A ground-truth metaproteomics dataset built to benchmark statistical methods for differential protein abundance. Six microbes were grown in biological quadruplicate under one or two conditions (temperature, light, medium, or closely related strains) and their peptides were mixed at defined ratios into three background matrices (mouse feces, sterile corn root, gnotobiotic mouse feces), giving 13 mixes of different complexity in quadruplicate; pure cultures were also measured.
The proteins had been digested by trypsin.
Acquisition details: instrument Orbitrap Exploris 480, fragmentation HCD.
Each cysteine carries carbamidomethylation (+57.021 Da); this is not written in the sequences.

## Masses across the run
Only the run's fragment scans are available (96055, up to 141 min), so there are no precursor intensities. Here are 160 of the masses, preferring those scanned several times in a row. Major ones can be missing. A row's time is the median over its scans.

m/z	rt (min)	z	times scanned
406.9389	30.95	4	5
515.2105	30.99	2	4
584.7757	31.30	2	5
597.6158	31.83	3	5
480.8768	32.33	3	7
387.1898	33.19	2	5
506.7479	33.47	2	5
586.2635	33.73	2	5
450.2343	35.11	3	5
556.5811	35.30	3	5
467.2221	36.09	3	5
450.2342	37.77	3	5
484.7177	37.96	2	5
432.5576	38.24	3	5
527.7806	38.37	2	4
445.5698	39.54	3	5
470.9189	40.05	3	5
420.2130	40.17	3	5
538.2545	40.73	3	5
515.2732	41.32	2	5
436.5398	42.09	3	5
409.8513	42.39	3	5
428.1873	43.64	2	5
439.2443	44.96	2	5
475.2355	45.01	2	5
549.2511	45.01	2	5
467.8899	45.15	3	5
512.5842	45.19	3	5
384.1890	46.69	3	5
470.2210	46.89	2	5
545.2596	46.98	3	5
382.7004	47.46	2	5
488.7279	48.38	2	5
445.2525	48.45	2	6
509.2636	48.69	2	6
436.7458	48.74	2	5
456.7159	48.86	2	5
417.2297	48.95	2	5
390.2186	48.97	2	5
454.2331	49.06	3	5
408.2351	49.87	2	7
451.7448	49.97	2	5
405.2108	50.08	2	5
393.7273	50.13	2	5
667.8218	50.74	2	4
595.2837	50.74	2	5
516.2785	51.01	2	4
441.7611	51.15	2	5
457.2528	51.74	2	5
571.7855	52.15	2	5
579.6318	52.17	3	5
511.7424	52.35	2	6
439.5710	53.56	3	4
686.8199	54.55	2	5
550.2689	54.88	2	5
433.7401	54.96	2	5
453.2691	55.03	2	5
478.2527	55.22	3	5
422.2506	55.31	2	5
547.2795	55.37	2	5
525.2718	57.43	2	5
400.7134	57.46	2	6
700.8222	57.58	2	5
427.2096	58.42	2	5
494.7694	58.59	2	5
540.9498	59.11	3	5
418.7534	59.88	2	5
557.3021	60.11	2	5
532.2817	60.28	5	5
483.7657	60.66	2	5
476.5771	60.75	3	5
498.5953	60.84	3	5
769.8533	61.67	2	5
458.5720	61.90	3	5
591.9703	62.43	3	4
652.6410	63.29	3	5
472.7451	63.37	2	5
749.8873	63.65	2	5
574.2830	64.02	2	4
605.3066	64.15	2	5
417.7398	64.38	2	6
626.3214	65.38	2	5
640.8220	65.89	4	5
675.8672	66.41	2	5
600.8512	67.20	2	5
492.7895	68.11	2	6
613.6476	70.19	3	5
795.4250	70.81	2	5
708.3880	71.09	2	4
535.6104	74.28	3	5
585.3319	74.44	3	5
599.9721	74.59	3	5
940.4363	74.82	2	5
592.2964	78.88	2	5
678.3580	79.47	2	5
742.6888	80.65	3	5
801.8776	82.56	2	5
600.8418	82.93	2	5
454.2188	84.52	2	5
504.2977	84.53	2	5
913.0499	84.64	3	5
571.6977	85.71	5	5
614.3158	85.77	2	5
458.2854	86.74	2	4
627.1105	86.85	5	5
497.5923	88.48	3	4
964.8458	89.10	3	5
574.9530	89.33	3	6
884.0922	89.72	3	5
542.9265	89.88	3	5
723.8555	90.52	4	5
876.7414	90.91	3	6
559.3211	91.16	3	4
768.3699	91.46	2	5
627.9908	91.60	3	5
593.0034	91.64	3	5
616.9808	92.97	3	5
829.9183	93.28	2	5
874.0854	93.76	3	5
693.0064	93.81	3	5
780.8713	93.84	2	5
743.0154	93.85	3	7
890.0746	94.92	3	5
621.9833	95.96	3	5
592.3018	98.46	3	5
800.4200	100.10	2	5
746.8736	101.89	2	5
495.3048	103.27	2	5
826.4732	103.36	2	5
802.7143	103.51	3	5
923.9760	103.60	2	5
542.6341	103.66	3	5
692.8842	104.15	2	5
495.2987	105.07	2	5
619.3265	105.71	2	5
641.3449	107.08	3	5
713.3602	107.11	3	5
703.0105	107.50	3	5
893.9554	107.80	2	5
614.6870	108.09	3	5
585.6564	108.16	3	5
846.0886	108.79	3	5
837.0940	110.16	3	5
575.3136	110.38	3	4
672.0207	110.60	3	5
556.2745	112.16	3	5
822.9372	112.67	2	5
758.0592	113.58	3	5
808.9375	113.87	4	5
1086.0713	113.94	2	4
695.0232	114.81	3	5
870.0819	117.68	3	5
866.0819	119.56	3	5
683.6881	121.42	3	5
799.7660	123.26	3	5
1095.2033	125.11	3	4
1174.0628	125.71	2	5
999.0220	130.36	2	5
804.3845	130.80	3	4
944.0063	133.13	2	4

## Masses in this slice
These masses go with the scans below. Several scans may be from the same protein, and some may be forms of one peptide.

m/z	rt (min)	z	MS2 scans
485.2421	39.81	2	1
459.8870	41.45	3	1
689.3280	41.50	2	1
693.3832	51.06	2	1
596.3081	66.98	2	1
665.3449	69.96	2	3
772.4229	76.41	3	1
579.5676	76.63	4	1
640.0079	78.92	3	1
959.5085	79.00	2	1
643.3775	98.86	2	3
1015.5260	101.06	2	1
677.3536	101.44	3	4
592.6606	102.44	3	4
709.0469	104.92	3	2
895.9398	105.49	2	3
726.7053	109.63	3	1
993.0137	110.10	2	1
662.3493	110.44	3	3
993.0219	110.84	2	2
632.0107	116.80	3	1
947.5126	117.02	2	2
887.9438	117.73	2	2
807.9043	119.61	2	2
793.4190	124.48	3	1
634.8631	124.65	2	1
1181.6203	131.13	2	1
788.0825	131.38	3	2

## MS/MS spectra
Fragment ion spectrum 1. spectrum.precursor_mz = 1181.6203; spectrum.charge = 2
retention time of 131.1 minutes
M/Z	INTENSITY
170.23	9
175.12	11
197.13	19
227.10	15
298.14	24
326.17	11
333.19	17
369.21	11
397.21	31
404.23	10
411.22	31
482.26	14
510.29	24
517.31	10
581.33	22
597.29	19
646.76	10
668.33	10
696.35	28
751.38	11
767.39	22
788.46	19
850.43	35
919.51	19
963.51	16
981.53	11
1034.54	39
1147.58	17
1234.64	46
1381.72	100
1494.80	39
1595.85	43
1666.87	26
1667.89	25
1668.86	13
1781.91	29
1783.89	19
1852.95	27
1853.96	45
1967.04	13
Rank 1: VPEALADATIFSLDMGTLLAGTR (firm)
Annotation: 175.12 = y1, 197.13 = b2, 227.10 = int PE, 298.14 = int PEA, 326.17 = b3, 333.19 = y3, 369.21 = a4, 397.21 = b4, 404.23 = y4, 411.22 = int PEAL, 482.26 = int PEALA, 510.29 = b5, 517.31 = y5, 581.33 = b6, 597.29 = int PEALAD, 696.35 = b7, 767.39 = b8, 788.46 = y8, 850.43 = b9-H2O, 919.51 = y9, 963.51 = b10-H2O, 981.53 = b10, 1034.54 = y10, 1234.64 = y12, 1381.72 = y13, 1494.80 = y14, 1595.85 = y15, 1666.87 = y16, 1781.91 = y17, 1852.95 = y18, 1853.96 = y18 iso1

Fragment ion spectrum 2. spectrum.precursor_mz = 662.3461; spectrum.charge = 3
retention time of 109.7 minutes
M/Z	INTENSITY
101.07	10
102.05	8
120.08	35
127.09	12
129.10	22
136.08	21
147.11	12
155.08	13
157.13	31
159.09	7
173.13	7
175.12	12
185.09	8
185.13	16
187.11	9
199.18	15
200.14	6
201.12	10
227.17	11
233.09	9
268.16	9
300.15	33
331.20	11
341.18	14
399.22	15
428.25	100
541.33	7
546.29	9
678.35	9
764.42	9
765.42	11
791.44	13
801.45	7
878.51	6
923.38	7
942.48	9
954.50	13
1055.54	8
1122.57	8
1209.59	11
Rank 1: AIDVIDETGAAQM(+15.99)LLPPSK (good)
Annotation: 101.07 = Imm-Q, 102.05 = Imm-E, 129.10 = y1-H2O, 147.11 = y1, 157.13 = a2, 185.13 = b2, 300.15 = b3, 331.20 = y3, 399.22 = b4, 428.25 = y4, 541.33 = y5, 801.45 = y7

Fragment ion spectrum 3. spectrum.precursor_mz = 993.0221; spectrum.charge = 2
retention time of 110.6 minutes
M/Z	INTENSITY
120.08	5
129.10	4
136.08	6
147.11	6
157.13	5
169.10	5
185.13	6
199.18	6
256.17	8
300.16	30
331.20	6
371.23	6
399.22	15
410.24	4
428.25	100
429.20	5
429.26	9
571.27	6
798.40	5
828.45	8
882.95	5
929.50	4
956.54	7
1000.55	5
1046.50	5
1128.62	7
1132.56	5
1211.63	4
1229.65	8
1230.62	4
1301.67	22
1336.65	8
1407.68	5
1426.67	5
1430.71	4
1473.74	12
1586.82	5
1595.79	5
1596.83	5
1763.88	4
The same neutral mass as scan 2, in a different charge state. The peaks in common include that scan's b2, b3, b4, y1, y3 and y4.
Rank 1: AIDVIDETGAAQM(+15.99)LLPPSK (firm)
Annotation: 129.10 = y1-H2O, 147.11 = y1, 157.13 = a2, 185.13 = b2, 300.16 = b3, 331.20 = y3, 371.23 = a4, 399.22 = b4, 410.24 = y4-H2O, 428.25 = y4, 929.50 = y8, 1000.55 = y9, 1128.62 = y11, 1211.63 = y12-H2O, 1229.65 = y12, 1426.67 = b14-H2O, 1473.74 = y14, 1586.82 = y15

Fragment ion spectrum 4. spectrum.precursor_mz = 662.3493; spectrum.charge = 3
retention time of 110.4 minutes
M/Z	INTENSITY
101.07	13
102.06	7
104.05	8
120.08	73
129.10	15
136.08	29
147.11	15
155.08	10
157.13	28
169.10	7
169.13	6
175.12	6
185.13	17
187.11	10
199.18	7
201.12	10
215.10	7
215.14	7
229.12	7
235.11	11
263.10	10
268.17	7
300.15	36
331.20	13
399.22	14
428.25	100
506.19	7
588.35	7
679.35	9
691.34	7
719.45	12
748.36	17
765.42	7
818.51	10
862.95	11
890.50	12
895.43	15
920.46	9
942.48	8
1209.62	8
Same neutral mass as scan 3, at another charge and at about the same time. Shared peaks include that scan's b2, b3, b4, y1, y3 and y4.
Rank 1: AIDVIDETGAAQM(+15.99)LLPPSK (good)
Annotation: 101.07 = Imm-Q, 102.06 = Imm-E, 104.05 = Imm-M, 129.10 = y1-H2O, 147.11 = y1, 157.13 = a2, 185.13 = b2, 300.15 = b3, 331.20 = y3, 399.22 = b4, 428.25 = y4

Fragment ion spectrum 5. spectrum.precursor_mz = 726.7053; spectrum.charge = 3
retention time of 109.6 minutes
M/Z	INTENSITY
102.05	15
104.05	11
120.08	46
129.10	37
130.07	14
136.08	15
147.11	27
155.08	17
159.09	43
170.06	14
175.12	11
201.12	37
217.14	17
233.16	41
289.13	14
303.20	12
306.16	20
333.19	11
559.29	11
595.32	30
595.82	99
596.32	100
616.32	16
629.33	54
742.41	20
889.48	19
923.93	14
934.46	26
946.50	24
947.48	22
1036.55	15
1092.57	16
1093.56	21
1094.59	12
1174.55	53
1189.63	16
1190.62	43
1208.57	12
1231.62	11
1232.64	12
Rank 1: FQKIDVSEPSIDDAIEIMK (tentative)
Annotation: 102.05 = Imm-E, 104.05 = Imm-M, 120.08 = Imm-F, 129.10 = y1-H2O, 147.11 = y1, 616.32 = y11^2, 934.46 = y8, 947.48 = b8, 1231.62 = y11

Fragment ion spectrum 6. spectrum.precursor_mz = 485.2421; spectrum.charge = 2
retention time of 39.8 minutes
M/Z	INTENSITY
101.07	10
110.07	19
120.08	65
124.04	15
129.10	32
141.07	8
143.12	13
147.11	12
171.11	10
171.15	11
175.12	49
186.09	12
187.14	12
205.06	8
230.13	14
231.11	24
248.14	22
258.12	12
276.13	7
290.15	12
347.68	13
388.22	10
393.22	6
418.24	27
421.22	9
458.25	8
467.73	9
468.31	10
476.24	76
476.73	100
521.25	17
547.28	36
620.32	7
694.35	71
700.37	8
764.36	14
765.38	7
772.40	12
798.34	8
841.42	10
Rank 1: QFFEKDR (firm)
Annotation: 101.07 = a1, 120.08 = Imm-F, 175.12 = y1, 248.14 = a2, 258.12 = b2-H2O, 276.13 = b2, 290.15 = y2, 347.68 = y5^2, 418.24 = y3, 421.22 = y6^2, 476.24 = p-H2O^2, 476.73 = p-NH3^2, 547.28 = y4, 694.35 = y5, 841.42 = y6

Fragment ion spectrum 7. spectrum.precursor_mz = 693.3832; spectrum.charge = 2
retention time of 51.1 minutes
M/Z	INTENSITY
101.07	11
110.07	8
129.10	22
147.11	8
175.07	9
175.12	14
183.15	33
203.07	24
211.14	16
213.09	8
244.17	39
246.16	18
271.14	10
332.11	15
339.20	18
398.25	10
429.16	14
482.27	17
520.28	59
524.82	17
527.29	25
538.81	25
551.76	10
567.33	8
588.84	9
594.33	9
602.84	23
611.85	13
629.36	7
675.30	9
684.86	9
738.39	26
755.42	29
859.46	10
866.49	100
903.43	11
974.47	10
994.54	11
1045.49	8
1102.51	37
Rank 1: AGLREPNKPIGAY (firm)
Annotation: 101.07 = a2, 183.15 = int PI-CO, 211.14 = int PI, 339.20 = int PIGA, 398.25 = b4, 482.27 = b9^2, 520.28 = y5, 527.29 = b5, 538.81 = b10^2, 567.33 = b11^2, 594.33 = b12-NH3^2, 602.84 = b12^2, 629.36 = y11^2, 684.86 = p-NH3^2, 738.39 = b7, 859.46 = y8, 866.49 = b8

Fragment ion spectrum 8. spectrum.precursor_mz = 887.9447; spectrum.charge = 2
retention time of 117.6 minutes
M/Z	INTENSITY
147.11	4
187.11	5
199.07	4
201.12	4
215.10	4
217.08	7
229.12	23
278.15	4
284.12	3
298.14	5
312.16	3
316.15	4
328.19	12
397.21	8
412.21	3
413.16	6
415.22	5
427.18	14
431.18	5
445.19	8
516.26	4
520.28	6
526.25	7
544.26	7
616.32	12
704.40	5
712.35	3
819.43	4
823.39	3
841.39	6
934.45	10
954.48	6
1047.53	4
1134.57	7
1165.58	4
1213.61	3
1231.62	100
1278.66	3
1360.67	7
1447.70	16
Rank 1: IDVSEPSIDDAIEIMK (firm)
Annotation: 147.11 = y1, 187.11 = int VS, 199.07 = int SE-H2O, 201.12 = a2, 215.10 = int DV, 217.08 = int SE, 229.12 = b2, 278.15 = y2, 298.14 = int VSE-H2O, 316.15 = int VSE, 328.19 = b3, 397.21 = b4-H2O, 415.22 = b4, 431.18 = int DVSE, 516.26 = a5, 520.28 = y4, 526.25 = b5-H2O, 544.26 = b5, 616.32 = y11^2, 704.40 = y6, 819.43 = y7, 934.45 = y8, 1047.53 = y9, 1134.57 = y10, 1213.61 = y11-H2O, 1231.62 = y11, 1360.67 = y12, 1447.70 = y13

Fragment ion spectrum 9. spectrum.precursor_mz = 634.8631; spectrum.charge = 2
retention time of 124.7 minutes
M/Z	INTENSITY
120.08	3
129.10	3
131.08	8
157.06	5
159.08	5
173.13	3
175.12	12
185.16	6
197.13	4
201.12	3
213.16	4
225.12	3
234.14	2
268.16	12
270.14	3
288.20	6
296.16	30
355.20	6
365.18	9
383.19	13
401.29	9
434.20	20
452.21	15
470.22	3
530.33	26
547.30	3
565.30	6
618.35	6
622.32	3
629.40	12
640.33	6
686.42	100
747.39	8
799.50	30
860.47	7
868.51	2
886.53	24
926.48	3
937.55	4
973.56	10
Rank 1: (-17.03)-QLASSLGVELLR (firm)
Annotation: 131.08 = int AS-CO, 159.08 = int AS, 173.13 = int SL-CO, 175.12 = y1, 197.13 = a2, 201.12 = int SL, 225.12 = b2, 268.16 = a3, 288.20 = y2, 296.16 = b3, 355.20 = a4, 365.18 = b4-H2O, 383.19 = b4, 401.29 = y3, 452.21 = b5-H2O, 470.22 = b5, 530.33 = y4, 565.30 = b6-H2O, 622.32 = b7-H2O, 629.40 = y5, 640.33 = b7, 686.42 = y6, 799.50 = y7, 868.51 = y8-H2O, 886.53 = y8, 973.56 = y9
Probable co-eluting peptide: IVDDLSSLTVLEAAELSK (3+), giving 213.16 = b2, 234.14 = y2, 547.30 = y5, 618.35 = y6, 747.39 = y7, 860.47 = y8

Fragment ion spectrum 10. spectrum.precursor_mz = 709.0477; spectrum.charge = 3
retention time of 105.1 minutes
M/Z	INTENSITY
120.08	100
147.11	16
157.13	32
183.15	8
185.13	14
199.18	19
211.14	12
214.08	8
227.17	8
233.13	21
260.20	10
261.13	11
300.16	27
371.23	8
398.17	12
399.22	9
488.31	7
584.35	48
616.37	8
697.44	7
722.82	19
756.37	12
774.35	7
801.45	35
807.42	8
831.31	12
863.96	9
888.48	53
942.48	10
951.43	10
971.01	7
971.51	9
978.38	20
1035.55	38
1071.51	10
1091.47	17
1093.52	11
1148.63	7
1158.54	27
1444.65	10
Compared with scan 3, this peptide measures about 140.09 Da heavier. Shared peaks include scan 3's b2, b3 and b4.
Rank 1: AIDVIDETGAAQMLLPPSKR (good)
Annotation: 157.13 = a2, 185.13 = b2, 300.16 = b3, 371.23 = a4, 399.22 = b4, 584.35 = y5, 697.44 = y6, 807.42 = y15^2, 863.96 = y16^2, 971.01 = y18^2, 971.51 = y18^2 iso1
Probable co-eluting peptide: GSSSDPNADFLFSGQQEVLK (3+), giving 147.11 = y1, 260.20 = y2, 488.31 = y4, 616.37 = y5, 801.45 = y7, 831.31 = b9, 888.48 = y8, 978.38 = b10, 1035.55 = y9, 1091.47 = b11, 1148.63 = y10

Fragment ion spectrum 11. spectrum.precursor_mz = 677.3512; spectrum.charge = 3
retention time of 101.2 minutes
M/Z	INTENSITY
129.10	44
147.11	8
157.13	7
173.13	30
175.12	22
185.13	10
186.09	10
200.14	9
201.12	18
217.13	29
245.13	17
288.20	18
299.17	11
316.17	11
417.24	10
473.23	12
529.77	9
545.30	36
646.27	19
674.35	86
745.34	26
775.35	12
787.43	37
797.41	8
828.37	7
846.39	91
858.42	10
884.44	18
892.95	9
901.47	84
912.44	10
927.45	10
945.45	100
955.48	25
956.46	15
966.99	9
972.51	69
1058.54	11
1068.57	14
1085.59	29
Rank 1: TVSKDDEAVLANLEQELR (firm)
Annotation: 157.13 = int LA-CO, 173.13 = a2, 175.12 = y1, 185.13 = int LA, 186.09 = int AN, 201.12 = b2, 288.20 = y2, 299.17 = int LAN, 417.24 = y3, 473.23 = b9^2, 529.77 = b10^2, 545.30 = y4, 674.35 = y5, 775.35 = b7, 787.43 = y6, 828.37 = b8-H2O, 846.39 = b8, 884.44 = y7-NH3, 901.47 = y7, 927.45 = b9-H2O, 945.45 = b9, 955.48 = y8-NH3, 972.51 = y8, 1058.54 = b10, 1068.57 = y9-NH3, 1085.59 = y9

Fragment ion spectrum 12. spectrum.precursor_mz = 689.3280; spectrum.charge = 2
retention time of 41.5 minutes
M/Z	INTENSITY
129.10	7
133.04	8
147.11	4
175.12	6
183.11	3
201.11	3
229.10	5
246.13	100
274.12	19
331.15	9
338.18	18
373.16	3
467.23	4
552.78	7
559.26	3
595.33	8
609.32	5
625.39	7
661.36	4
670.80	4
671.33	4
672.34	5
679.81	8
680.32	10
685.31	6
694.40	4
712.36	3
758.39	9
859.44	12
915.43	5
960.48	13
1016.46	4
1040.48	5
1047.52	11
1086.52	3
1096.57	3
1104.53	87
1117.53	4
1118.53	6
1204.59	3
Rank 1: CIGSTTYKEYR (firm)
Annotation: 133.04 = a1, 175.12 = y1, 246.13 = a2, 274.12 = b2, 331.15 = b3, 338.18 = y2, 467.23 = y3, 552.78 = y9^2, 595.33 = y4, 609.32 = y10^2, 680.32 = p-H2O^2, 758.39 = y5, 859.44 = y6, 960.48 = y7, 1040.48 = b9, 1047.52 = y8, 1086.52 = y9-H2O, 1104.53 = y9

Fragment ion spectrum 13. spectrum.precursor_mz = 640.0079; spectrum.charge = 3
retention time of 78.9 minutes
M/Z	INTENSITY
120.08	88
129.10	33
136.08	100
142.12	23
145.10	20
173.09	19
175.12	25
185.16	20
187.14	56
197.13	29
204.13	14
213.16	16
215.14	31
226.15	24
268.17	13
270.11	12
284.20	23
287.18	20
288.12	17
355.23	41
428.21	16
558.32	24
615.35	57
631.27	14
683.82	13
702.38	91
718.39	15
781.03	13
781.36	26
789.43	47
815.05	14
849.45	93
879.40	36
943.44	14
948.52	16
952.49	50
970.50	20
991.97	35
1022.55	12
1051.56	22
Rank 1: EPNKPIGAYVFSGPTGVGK (good)
Annotation: 120.08 = Imm-F, 129.10 = y1-H2O, 136.08 = Imm-Y, 204.13 = y2, 226.15 = int KP, 268.17 = int PIG, 558.32 = y6, 615.35 = y7, 702.38 = y8, 718.39 = b7-H2O, 849.45 = y9, 948.52 = y10, 952.49 = b9-H2O, 970.50 = b9, 1051.56 = b10-H2O

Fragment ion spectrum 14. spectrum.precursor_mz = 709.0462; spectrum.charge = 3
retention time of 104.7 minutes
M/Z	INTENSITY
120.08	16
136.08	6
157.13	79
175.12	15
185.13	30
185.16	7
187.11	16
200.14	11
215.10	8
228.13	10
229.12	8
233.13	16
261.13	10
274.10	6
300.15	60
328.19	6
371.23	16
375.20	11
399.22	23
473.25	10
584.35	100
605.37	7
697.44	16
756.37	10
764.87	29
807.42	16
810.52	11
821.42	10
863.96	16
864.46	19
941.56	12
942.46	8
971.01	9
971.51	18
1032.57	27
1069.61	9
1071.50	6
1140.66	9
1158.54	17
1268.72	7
The same precursor as scan 10 and at about the same time. The peaks in common include that scan's b2, b3, b4, y5, y6, y15^2, y16^2 and y18^2.
Rank 1: AIDVIDETGAAQMLLPPSKR (firm)
Annotation: 157.13 = a2, 175.12 = y1, 185.13 = b2, 187.11 = int DV-CO, 215.10 = int DV, 229.12 = int ID, 300.15 = b3, 371.23 = a4, 399.22 = b4, 584.35 = y5, 697.44 = y6, 756.37 = b7, 807.42 = y15^2, 810.52 = y7, 863.96 = y16^2, 864.46 = y16^2 iso1, 941.56 = y8, 971.01 = y18^2, 971.51 = y18^2 iso1, 1069.61 = y9, 1140.66 = y10, 1268.72 = y12

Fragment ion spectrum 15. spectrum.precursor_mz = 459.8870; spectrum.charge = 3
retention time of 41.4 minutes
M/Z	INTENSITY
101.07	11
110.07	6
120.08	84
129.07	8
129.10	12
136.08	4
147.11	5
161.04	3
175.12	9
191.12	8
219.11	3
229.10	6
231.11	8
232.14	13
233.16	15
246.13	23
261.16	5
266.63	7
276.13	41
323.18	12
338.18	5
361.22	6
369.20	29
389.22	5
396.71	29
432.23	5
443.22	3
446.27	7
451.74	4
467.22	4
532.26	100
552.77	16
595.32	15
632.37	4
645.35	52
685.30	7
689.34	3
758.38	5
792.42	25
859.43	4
Same neutral mass as scan 12, in a different charge state and at about the same time. The peaks in common include scan 12's y1, y2, y3, y4, y5, y6 and y9^2.
Rank 1: CIGSTTYKEYR (good)
Annotation: 136.08 = Imm-Y, 175.12 = y1, 246.13 = a2, 338.18 = y2, 467.22 = y3, 552.77 = y9^2, 595.32 = y4, 758.38 = y5, 859.43 = y6
Probable co-eluting peptide: GAFIYHGR (2+), giving 129.07 = b2, 232.14 = y2, 276.13 = b3, 369.20 = y3, 389.22 = b4, 532.26 = y4, 645.35 = y5, 689.34 = b6, 792.42 = y6

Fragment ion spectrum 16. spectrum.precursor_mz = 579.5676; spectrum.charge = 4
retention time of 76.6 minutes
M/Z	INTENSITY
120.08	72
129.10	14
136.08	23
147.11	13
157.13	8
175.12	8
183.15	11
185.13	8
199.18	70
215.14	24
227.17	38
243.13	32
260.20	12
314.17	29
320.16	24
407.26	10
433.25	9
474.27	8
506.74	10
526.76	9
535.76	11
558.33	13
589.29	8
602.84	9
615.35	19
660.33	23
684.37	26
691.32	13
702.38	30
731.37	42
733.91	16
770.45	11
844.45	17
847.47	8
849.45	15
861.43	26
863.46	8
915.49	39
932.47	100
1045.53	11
Relative to scan 13, this peptide measures about 397.24 Da heavier. Recurring here: that scan's y6, y7, y8 and y9.
Rank 1: AGLREPNKPIGAYVFSGPTGVGK (good)
Annotation: 120.08 = Imm-F, 129.10 = y1-H2O, 136.08 = Imm-Y, 147.11 = y1, 558.33 = y6, 602.84 = b12^2, 615.35 = y7, 684.37 = b13^2, 702.38 = y8, 733.91 = b14^2, 849.45 = y9
Probable co-eluting peptide: LEALAADLGER (2+), giving 175.12 = y1, 243.13 = b2, 314.17 = b3, 474.27 = y4, 589.29 = y5, 660.33 = y6, 731.37 = y7, 844.45 = y8, 915.49 = y9

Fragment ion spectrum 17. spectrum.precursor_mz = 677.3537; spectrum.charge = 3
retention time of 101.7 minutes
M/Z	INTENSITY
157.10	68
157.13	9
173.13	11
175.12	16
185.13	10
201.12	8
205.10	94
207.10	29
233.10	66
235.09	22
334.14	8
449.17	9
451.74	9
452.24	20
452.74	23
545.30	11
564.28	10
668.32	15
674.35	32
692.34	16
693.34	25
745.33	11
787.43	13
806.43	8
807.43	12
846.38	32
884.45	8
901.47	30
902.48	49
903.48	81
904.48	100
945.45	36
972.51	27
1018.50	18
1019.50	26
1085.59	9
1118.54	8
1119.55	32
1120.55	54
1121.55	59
Same precursor as scan 11 and at about the same time. Recurring here: scan 11's b9, y1, y4, y5, y6, y7, y8 and y9.
Rank 1: TVSKDDEAVLANLEQELR (firm)
Annotation: 173.13 = a2, 175.12 = y1, 201.12 = b2, 545.30 = y4, 674.35 = y5, 787.43 = y6, 846.38 = b8, 884.45 = y7-NH3, 901.47 = y7, 945.45 = b9, 972.51 = y8, 1085.59 = y9
Probable co-eluting peptide: TMTDPLGDMLTR (2+), giving 233.10 = b2, 334.14 = b3, 449.17 = b4, 692.34 = y6, 902.48 = y8

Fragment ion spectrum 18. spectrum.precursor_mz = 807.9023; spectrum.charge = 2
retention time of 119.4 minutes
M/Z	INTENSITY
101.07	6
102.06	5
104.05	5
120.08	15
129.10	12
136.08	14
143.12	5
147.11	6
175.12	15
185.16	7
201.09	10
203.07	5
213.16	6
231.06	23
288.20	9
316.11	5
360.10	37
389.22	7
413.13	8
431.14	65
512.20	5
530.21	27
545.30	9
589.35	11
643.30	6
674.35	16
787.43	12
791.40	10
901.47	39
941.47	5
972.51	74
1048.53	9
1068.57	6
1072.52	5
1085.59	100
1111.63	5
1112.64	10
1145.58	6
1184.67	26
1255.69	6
Compared with scan 11, this peptide measures about 415.24 Da lighter. The peaks in common include scan 11's y1, y2, y4, y5, y6, y7, y8 and y9. Moved by the same mass: that scan's b7 to 360.10 (b3 here), b8 to 431.14 (b4 here), b9 to 530.21 (b5 here), b10 to 643.30 (b6 here).
Rank 1: DDEAVLANLEQELR (firm)
Annotation: 101.07 = Imm-Q, 102.06 = Imm-E, 175.12 = y1, 185.16 = int VL-CO, 201.09 = int EA, 203.07 = a2, 213.16 = int VL, 231.06 = b2, 288.20 = y2, 316.11 = int DEA, 360.10 = b3, 413.13 = b4-H2O, 431.14 = b4, 512.20 = b5-H2O, 530.21 = b5, 545.30 = y4, 643.30 = b6, 674.35 = y5, 787.43 = y6, 901.47 = y7, 972.51 = y8, 1068.57 = y9-NH3, 1085.59 = y9, 1184.67 = y10, 1255.69 = y11

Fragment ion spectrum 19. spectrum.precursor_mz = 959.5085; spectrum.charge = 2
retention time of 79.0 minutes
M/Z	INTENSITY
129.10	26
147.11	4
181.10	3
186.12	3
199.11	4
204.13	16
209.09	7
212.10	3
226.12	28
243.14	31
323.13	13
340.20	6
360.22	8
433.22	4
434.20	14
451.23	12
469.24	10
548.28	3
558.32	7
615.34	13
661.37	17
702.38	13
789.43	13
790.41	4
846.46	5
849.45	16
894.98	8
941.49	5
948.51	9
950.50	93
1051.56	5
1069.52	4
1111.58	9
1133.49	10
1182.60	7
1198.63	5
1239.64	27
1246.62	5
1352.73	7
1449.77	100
Same neutral mass as scan 13, at another charge and at about the same time. Shared peaks include that scan's y2, y6, y7, y8, y9 and y10.
Rank 1: EPNKPIGAYVFSGPTGVGK (firm)
Annotation: 129.10 = y1-H2O, 147.11 = y1, 186.12 = y2-H2O, 199.11 = a2, 204.13 = y2, 209.09 = b2-H2O, 212.10 = int PN, 243.14 = int NK, 323.13 = b3-H2O, 340.20 = int PNK, 360.22 = y4, 451.23 = b4-H2O, 469.24 = b4, 548.28 = b5-H2O, 558.32 = y6, 615.34 = y7, 661.37 = b6-H2O, 702.38 = y8, 789.43 = y16^2, 790.41 = b8-NH3, 846.46 = y17^2, 849.45 = y9, 894.98 = y18^2, 948.51 = y10, 950.50 = p-H2O^2, 1051.56 = b10-H2O, 1111.58 = y11, 1182.60 = y12, 1198.63 = b11-H2O, 1239.64 = y13, 1352.73 = y14, 1449.77 = y15

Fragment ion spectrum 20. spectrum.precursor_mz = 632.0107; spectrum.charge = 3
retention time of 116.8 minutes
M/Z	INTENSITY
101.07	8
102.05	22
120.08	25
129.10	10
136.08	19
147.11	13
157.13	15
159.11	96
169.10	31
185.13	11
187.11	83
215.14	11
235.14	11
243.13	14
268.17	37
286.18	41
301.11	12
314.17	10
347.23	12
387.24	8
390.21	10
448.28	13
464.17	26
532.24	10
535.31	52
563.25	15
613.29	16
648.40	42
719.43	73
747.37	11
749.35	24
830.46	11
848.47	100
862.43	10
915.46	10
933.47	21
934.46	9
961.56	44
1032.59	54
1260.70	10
Rank 1: SVVYGQDIAIEALSTSIK (firm)
Annotation: 101.07 = Imm-Q, 102.05 = Imm-E, 129.10 = y1-H2O, 136.08 = Imm-Y, 147.11 = y1, 157.13 = int IA-CO, 159.11 = a2, 169.10 = b2-H2O, 185.13 = int IA, 187.11 = b2, 215.14 = int IE-CO, 243.13 = int IE, 268.17 = b3-H2O, 286.18 = b3, 301.11 = int GQD, 314.17 = int AIE, 347.23 = y3, 448.28 = y4, 535.31 = y5, 719.43 = y7, 749.35 = b7, 830.46 = y8-H2O, 848.47 = y8, 862.43 = b8, 915.46 = b9-H2O, 933.47 = b9, 961.56 = y9, 1032.59 = y10, 1260.70 = y12

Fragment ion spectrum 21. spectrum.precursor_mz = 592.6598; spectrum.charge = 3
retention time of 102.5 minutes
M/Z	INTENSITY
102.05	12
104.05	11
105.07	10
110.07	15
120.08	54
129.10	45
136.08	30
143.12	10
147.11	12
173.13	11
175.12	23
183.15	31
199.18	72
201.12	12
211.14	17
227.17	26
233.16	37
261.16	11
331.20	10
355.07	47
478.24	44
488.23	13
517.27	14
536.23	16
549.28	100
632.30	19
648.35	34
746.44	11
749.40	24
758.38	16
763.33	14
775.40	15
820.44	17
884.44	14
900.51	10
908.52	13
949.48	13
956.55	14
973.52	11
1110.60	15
Rank 1: LITEKEIEATVATMAR (firm)
Annotation: 102.05 = Imm-E, 104.05 = Imm-M, 173.13 = int TV-CO, 175.12 = y1, 199.18 = a2, 201.12 = int TV, 227.17 = b2, 478.24 = y4, 488.23 = int TEKE, 549.28 = y5, 648.35 = y6, 749.40 = y7, 775.40 = y14^2, 820.44 = y8, 949.48 = y9, 1110.60 = b10-H2O

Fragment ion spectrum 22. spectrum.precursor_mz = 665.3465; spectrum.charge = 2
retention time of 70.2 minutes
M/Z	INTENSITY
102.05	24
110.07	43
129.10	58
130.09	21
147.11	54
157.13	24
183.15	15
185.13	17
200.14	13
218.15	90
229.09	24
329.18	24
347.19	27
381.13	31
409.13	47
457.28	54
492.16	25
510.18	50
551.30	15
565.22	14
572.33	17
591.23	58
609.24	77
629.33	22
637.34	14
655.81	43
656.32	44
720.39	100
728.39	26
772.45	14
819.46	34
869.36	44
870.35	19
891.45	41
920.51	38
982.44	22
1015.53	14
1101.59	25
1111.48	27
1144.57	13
Rank 1: NNPLYVGDPGVGK (firm)
Annotation: 129.10 = y1-H2O, 130.09 = y1-NH3, 147.11 = y1, 229.09 = b2, 457.28 = y5, 551.30 = y11^2, 629.33 = y7, 728.39 = y8, 891.45 = y9, 1101.59 = y11

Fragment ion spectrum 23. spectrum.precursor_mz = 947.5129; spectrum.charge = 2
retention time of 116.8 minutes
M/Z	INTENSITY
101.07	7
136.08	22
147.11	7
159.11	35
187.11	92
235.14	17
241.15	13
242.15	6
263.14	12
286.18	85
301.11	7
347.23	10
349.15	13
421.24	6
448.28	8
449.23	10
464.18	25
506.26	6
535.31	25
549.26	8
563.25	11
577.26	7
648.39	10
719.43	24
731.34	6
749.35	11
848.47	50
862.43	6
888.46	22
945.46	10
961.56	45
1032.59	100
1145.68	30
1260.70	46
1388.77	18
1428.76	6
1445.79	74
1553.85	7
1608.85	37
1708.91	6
The same neutral mass as scan 20, at another charge and at about the same time. The peaks in common include that scan's y1, y3, y5, y7, y8, y9, y10 and y12.
Rank 1: SVVYGQDIAIEALSTSIK (firm)
Annotation: 101.07 = Imm-Q, 136.08 = Imm-Y, 147.11 = y1, 159.11 = a2, 187.11 = b2, 235.14 = int VY-CO, 263.14 = int VY, 286.18 = b3, 301.11 = int GQD, 347.23 = y3, 349.15 = int YGQ, 421.24 = a4, 449.23 = b4, 464.18 = int YGQD, 506.26 = b5, 535.31 = y5, 648.39 = y6, 719.43 = y7, 731.34 = b7-H2O, 749.35 = b7, 848.47 = y8, 862.43 = b8, 961.56 = y9, 1032.59 = y10, 1145.68 = y11, 1260.70 = y12, 1388.77 = y13, 1445.79 = y14, 1608.85 = y15

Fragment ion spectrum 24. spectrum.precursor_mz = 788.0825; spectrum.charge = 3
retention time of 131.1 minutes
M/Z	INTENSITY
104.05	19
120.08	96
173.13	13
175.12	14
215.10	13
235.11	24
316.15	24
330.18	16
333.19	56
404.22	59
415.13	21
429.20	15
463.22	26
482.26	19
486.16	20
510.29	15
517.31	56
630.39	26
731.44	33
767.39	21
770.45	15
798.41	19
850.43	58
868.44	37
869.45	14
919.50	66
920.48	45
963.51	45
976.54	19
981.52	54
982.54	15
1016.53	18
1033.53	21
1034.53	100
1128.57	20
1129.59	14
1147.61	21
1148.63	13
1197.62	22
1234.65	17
Same neutral mass as scan 1, in a different charge state and at about the same time. The peaks in common include scan 1's b10, y1, y3, y4, y5, y9, y10 and y12.
Rank 1: VPEALADATIFSLDMGTLLAGTR (firm)
Annotation: 104.05 = Imm-M, 120.08 = Imm-F, 175.12 = y1, 235.11 = int FS, 316.15 = int SLD, 333.19 = y3, 404.22 = y4, 463.22 = int FSLD, 510.29 = b5, 517.31 = y5, 630.39 = y6, 731.44 = y7, 767.39 = b8, 770.45 = y8-H2O, 850.43 = b9-H2O, 868.44 = b9, 919.50 = y9, 963.51 = b10-H2O, 981.52 = b10, 1034.53 = y10, 1129.59 = y11-H2O, 1147.61 = y11, 1197.62 = b12-H2O, 1234.65 = y12

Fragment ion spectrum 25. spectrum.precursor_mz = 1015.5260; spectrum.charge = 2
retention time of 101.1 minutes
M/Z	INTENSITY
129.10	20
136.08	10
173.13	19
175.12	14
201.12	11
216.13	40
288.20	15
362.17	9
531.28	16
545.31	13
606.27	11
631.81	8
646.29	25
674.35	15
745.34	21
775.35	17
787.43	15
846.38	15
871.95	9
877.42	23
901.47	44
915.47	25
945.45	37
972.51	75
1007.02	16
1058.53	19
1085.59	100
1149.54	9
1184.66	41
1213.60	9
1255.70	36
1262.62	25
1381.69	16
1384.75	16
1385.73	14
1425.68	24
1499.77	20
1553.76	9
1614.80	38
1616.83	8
The same neutral mass as scan 17, at another charge. The peaks in common include scan 17's b9, y1, y4, y5, y6, y7, y8 and y9.
Rank 1: TVSKDDEAVLANLEQELR (firm)
Annotation: 173.13 = a2, 175.12 = y1, 201.12 = b2, 216.13 = int SK, 288.20 = y2, 531.28 = b5, 545.31 = y4, 646.29 = b6, 674.35 = y5, 775.35 = b7, 787.43 = y6, 846.38 = b8, 871.95 = y15^2, 901.47 = y7, 915.47 = y16^2, 945.45 = b9, 972.51 = y8, 1007.02 = p-NH3^2, 1058.53 = b10, 1085.59 = y9, 1184.66 = y10, 1255.70 = y11, 1384.75 = y12, 1499.77 = y13, 1614.80 = y14
Probable co-eluting peptide: HGFTYTGIGTNLYQETTGA (2+), giving 606.27 = y6, 877.42 = b8, 1262.62 = b12, 1425.68 = b13

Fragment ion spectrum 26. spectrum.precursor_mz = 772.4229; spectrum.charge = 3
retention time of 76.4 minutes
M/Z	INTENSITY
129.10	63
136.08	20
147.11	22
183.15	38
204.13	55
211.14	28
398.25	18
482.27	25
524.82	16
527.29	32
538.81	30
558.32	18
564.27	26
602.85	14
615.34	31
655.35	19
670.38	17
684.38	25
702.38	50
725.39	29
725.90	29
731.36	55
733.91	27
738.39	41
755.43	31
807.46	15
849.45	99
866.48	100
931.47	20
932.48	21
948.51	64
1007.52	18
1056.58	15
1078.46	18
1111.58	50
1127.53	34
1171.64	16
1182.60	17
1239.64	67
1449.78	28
The same neutral mass as scan 16, in a different charge state and at about the same time. Recurring here: that scan's b12^2, b13^2, b14^2, y1, y6, y7, y8 and y9.
Rank 1: AGLREPNKPIGAYVFSGPTGVGK (firm)
Annotation: 129.10 = y1-H2O, 136.08 = Imm-Y, 147.11 = y1, 183.15 = int PI-CO, 204.13 = y2, 211.14 = int PI, 398.25 = b4, 482.27 = b9^2, 527.29 = b5, 538.81 = b10^2, 558.32 = y6, 602.85 = b12^2, 615.34 = y7, 684.38 = b13^2, 702.38 = y8, 725.39 = y15^2, 725.90 = y15^2 iso1, 733.91 = b14^2, 738.39 = b7, 849.45 = y9, 866.48 = b8, 948.51 = y10, 1056.58 = b21^2, 1111.58 = y11, 1182.60 = y12, 1239.64 = y13, 1449.78 = y15

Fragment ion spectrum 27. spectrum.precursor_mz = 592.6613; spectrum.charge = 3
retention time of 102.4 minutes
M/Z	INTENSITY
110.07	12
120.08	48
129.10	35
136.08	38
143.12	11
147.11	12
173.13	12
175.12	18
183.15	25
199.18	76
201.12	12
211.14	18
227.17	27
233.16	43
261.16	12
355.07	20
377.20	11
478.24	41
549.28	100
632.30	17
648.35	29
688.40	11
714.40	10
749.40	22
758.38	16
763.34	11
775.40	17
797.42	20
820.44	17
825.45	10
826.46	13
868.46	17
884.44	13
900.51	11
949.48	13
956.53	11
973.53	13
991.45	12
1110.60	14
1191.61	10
The same precursor as scan 21 and at about the same time. Recurring here: that scan's y1, y4, y5, y6, y7, y8, y9 and y14^2.
Rank 1: LITEKEIEATVATMAR (good)
Annotation: 173.13 = int TV-CO, 175.12 = y1, 199.18 = a2, 201.12 = int TV, 227.17 = b2, 377.20 = y3, 478.24 = y4, 549.28 = y5, 648.35 = y6, 714.40 = b6, 749.40 = y7, 775.40 = y14^2, 820.44 = y8, 949.48 = y9, 956.53 = b8, 1110.60 = b10-H2O, 1191.61 = y11

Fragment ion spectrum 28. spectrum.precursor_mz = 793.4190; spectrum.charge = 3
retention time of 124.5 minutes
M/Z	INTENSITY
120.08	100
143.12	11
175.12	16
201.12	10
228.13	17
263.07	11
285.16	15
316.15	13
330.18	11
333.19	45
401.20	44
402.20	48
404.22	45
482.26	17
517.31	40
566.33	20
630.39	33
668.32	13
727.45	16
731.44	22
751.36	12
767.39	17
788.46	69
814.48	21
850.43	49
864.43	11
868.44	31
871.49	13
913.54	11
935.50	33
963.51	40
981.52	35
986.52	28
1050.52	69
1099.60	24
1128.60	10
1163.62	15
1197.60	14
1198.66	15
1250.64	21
Relative to scan 1, this peptide measures about 16.01 Da heavier. The peaks in common include scan 1's b8, b10, y1, y3, y4, y5 and y8. Moved by the same mass: that scan's y9 to 935.50, y10 to 1050.52, y12 to 1250.64.
Rank 1: VPEALADATIFSLDM(+15.99)GTLLAGTR (good)
Annotation: 120.08 = Imm-F, 175.12 = y1, 201.12 = int SL, 263.07 = int DM(+15.99), 316.15 = int SLD, 333.19 = y3, 401.20 = int DATI, 404.22 = y4, 482.26 = int PEALA, 517.31 = y5, 630.39 = y6, 731.44 = y7, 767.39 = b8, 788.46 = y8, 850.43 = b9-H2O, 868.44 = b9, 935.50 = y9, 963.51 = b10-H2O, 981.52 = b10, 986.52 = y10-CH4SO, 1050.52 = y10, 1128.60 = b11, 1163.62 = y11, 1197.60 = b12-H2O, 1250.64 = y12

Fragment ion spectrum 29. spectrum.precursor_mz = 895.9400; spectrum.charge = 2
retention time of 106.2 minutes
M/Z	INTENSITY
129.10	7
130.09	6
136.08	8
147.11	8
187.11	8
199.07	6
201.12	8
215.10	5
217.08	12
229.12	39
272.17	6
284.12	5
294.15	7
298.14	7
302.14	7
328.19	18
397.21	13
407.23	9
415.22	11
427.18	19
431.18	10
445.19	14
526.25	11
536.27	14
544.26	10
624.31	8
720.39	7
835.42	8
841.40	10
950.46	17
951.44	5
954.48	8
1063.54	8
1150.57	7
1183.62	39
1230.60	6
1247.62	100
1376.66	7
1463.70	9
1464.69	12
Relative to scan 8, this peptide measures about 15.99 Da heavier. Shared peaks include that scan's b2, b3, b4, b5 and y1. Moved by the same mass: that scan's y2 to 294.15, y4 to 536.27, y6 to 720.39, y7 to 835.42, y8 to 950.46.
Rank 1: IDVSEPSIDDAIEIM(+15.99)K (firm)
Annotation: 129.10 = y1-H2O, 130.09 = y1-NH3, 147.11 = y1, 187.11 = int VS, 199.07 = int SE-H2O, 201.12 = a2, 215.10 = int DV, 217.08 = int SE, 229.12 = b2, 284.12 = int DVS-H2O, 294.15 = y2, 302.14 = int DVS, 328.19 = b3, 397.21 = b4-H2O, 407.23 = y3, 415.22 = b4, 431.18 = int DVSE, 526.25 = b5-H2O, 536.27 = y4, 544.26 = b5, 624.31 = y11^2, 720.39 = y6, 835.42 = y7, 950.46 = y8, 1063.54 = y9, 1150.57 = y10, 1183.62 = y11-CH4SO, 1230.60 = y11-NH3, 1247.62 = y11, 1376.66 = y12, 1463.70 = y13, 1464.69 = y13 iso1

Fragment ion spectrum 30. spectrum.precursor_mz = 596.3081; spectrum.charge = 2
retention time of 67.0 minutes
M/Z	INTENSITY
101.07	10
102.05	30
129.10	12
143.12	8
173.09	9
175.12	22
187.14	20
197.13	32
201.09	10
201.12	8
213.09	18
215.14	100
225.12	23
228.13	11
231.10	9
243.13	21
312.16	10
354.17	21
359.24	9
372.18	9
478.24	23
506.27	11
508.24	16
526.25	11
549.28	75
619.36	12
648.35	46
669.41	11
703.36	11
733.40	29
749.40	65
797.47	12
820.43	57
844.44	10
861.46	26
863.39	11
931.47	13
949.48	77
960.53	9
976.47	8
Compared with scan 21, this peptide measures about 584.36 Da lighter. The peaks in common include scan 21's y1, y4, y5, y6, y7, y8 and y9.
Rank 1: EIEATVATMAR (firm)
Annotation: 102.05 = a1, 173.09 = int AT, 175.12 = y1, 201.09 = int EA, 201.12 = int TV, 215.14 = a2, 225.12 = b2-H2O, 243.13 = b2, 354.17 = b3-H2O, 372.18 = b3, 478.24 = y4, 526.25 = b5-H2O, 549.28 = y5, 648.35 = y6, 749.40 = y7, 820.43 = y8, 931.47 = y9-H2O, 949.48 = y9
Probable co-eluting peptide: ETVQNLM(+15.99)ALR (2+), giving 231.10 = b2, 359.24 = y3, 506.27 = y4, 619.36 = y5, 733.40 = y6, 861.46 = y7, 960.53 = y8

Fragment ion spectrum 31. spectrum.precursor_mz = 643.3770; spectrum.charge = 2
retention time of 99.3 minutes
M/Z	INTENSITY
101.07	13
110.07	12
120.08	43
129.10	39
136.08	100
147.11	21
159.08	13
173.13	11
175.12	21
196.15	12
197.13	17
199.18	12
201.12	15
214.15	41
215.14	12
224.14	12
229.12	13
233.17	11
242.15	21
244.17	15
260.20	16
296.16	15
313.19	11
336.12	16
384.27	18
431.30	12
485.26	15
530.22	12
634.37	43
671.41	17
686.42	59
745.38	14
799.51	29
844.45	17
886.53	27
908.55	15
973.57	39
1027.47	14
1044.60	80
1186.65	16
Compared with scan 9, the neutral mass is about 17.03 Da heavier. Shared peaks include scan 9's y1, y6, y7, y8 and y9. Shifted by that mass: scan 9's b2 to 242.15, b3 to 313.19.
Rank 1: QLASSLGVELLR (firm)
Annotation: 101.07 = a1, 159.08 = int AS, 173.13 = int SL-CO, 175.12 = y1, 201.12 = int SL, 214.15 = a2, 224.14 = b2-H2O, 229.12 = int VE, 242.15 = b2, 296.16 = b3-NH3, 313.19 = b3, 634.37 = p-H2O^2, 686.42 = y6, 799.51 = y7, 886.53 = y8, 973.57 = y9, 1044.60 = y10

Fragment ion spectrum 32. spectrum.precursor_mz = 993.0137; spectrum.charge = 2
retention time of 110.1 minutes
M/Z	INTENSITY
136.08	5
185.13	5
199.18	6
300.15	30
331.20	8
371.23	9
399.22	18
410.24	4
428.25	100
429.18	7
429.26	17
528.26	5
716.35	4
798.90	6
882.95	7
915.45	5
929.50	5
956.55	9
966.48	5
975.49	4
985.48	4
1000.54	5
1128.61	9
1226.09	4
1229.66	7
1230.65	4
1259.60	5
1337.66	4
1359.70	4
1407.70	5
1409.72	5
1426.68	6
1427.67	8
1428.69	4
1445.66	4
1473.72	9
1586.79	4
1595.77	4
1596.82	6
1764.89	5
Same neutral mass as scan 2, at another charge and at about the same time. Recurring here: that scan's b2, b3, b4, y3 and y4.
Rank 1: AIDVIDETGAAQM(+15.99)LLPPSK (firm)
Annotation: 185.13 = b2, 300.15 = b3, 331.20 = y3, 371.23 = a4, 399.22 = b4, 410.24 = y4-H2O, 428.25 = y4, 985.48 = b10, 1000.54 = y9, 1128.61 = y11, 1229.66 = y12, 1409.72 = y14-CH4SO, 1426.68 = b14-H2O, 1427.67 = b14-NH3, 1473.72 = y14

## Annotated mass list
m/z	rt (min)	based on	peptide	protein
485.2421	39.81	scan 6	QFFEKDR	clpA
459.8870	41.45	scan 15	CIGSTTYKEYR	clpA
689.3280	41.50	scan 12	CIGSTTYKEYR	clpA
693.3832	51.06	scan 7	AGLREPNKPIGAY	clpA
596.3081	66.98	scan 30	EIEATVATMAR	clpA
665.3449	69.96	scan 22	NNPLYVGDPGVGK	clpA
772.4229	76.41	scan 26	AGLREPNKPIGAYVFSGPTGVGK	clpA
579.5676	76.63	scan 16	AGLREPNKPIGAYVFSGPTGVGK	clpA
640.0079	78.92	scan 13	EPNKPIGAYVFSGPTGVGK	clpA
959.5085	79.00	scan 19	EPNKPIGAYVFSGPTGVGK	clpA
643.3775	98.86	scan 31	QLASSLGVELLR	clpA
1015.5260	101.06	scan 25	TVSKDDEAVLANLEQELR	clpA
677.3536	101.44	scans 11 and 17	TVSKDDEAVLANLEQELR	clpA
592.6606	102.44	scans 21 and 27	LITEKEIEATVATMAR	clpA
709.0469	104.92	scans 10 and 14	AIDVIDETGAAQMLLPPSKR	clpA
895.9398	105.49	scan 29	IDVSEPSIDDAIEIM(+15.99)K	clpA
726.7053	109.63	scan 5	FQKIDVSEPSIDDAIEIMK (uncertain)	clpA, if the peptide is right
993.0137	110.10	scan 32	AIDVIDETGAAQM(+15.99)LLPPSK	clpA
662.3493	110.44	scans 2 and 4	AIDVIDETGAAQM(+15.99)LLPPSK	clpA
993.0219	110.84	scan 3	AIDVIDETGAAQM(+15.99)LLPPSK	clpA
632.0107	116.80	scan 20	SVVYGQDIAIEALSTSIK	clpA
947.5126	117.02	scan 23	SVVYGQDIAIEALSTSIK	clpA
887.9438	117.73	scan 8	IDVSEPSIDDAIEIMK	clpA
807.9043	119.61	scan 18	DDEAVLANLEQELR	clpA
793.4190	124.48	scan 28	VPEALADATIFSLDM(+15.99)GTLLAGTR	clpA
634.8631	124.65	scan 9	(-17.03)-QLASSLGVELLR	clpA
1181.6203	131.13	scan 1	VPEALADATIFSLDMGTLLAGTR	clpA
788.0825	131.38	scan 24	VPEALADATIFSLDMGTLLAGTR	clpA

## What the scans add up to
- Scans 1, 2, 3, 4, 6, 7, 8, 9, 10, 11, 12, 13, 14, 15, 16, 17, 18, 19, 20, 21, 22, 23, 24, 25, 26, 27, 28, 29, 30, 31 and 32: 16 peptides of ATP-dependent Clp protease ATP-binding subunit (clpA, Q1MH62, Rhizobium johnstonii). These scans cover residues 224-236, 252-274, 334-351, 360-375, 414-433, 436-451, 456-491, 495-517 and 523-534 of its 830 residues. Scan 5 may belong here too.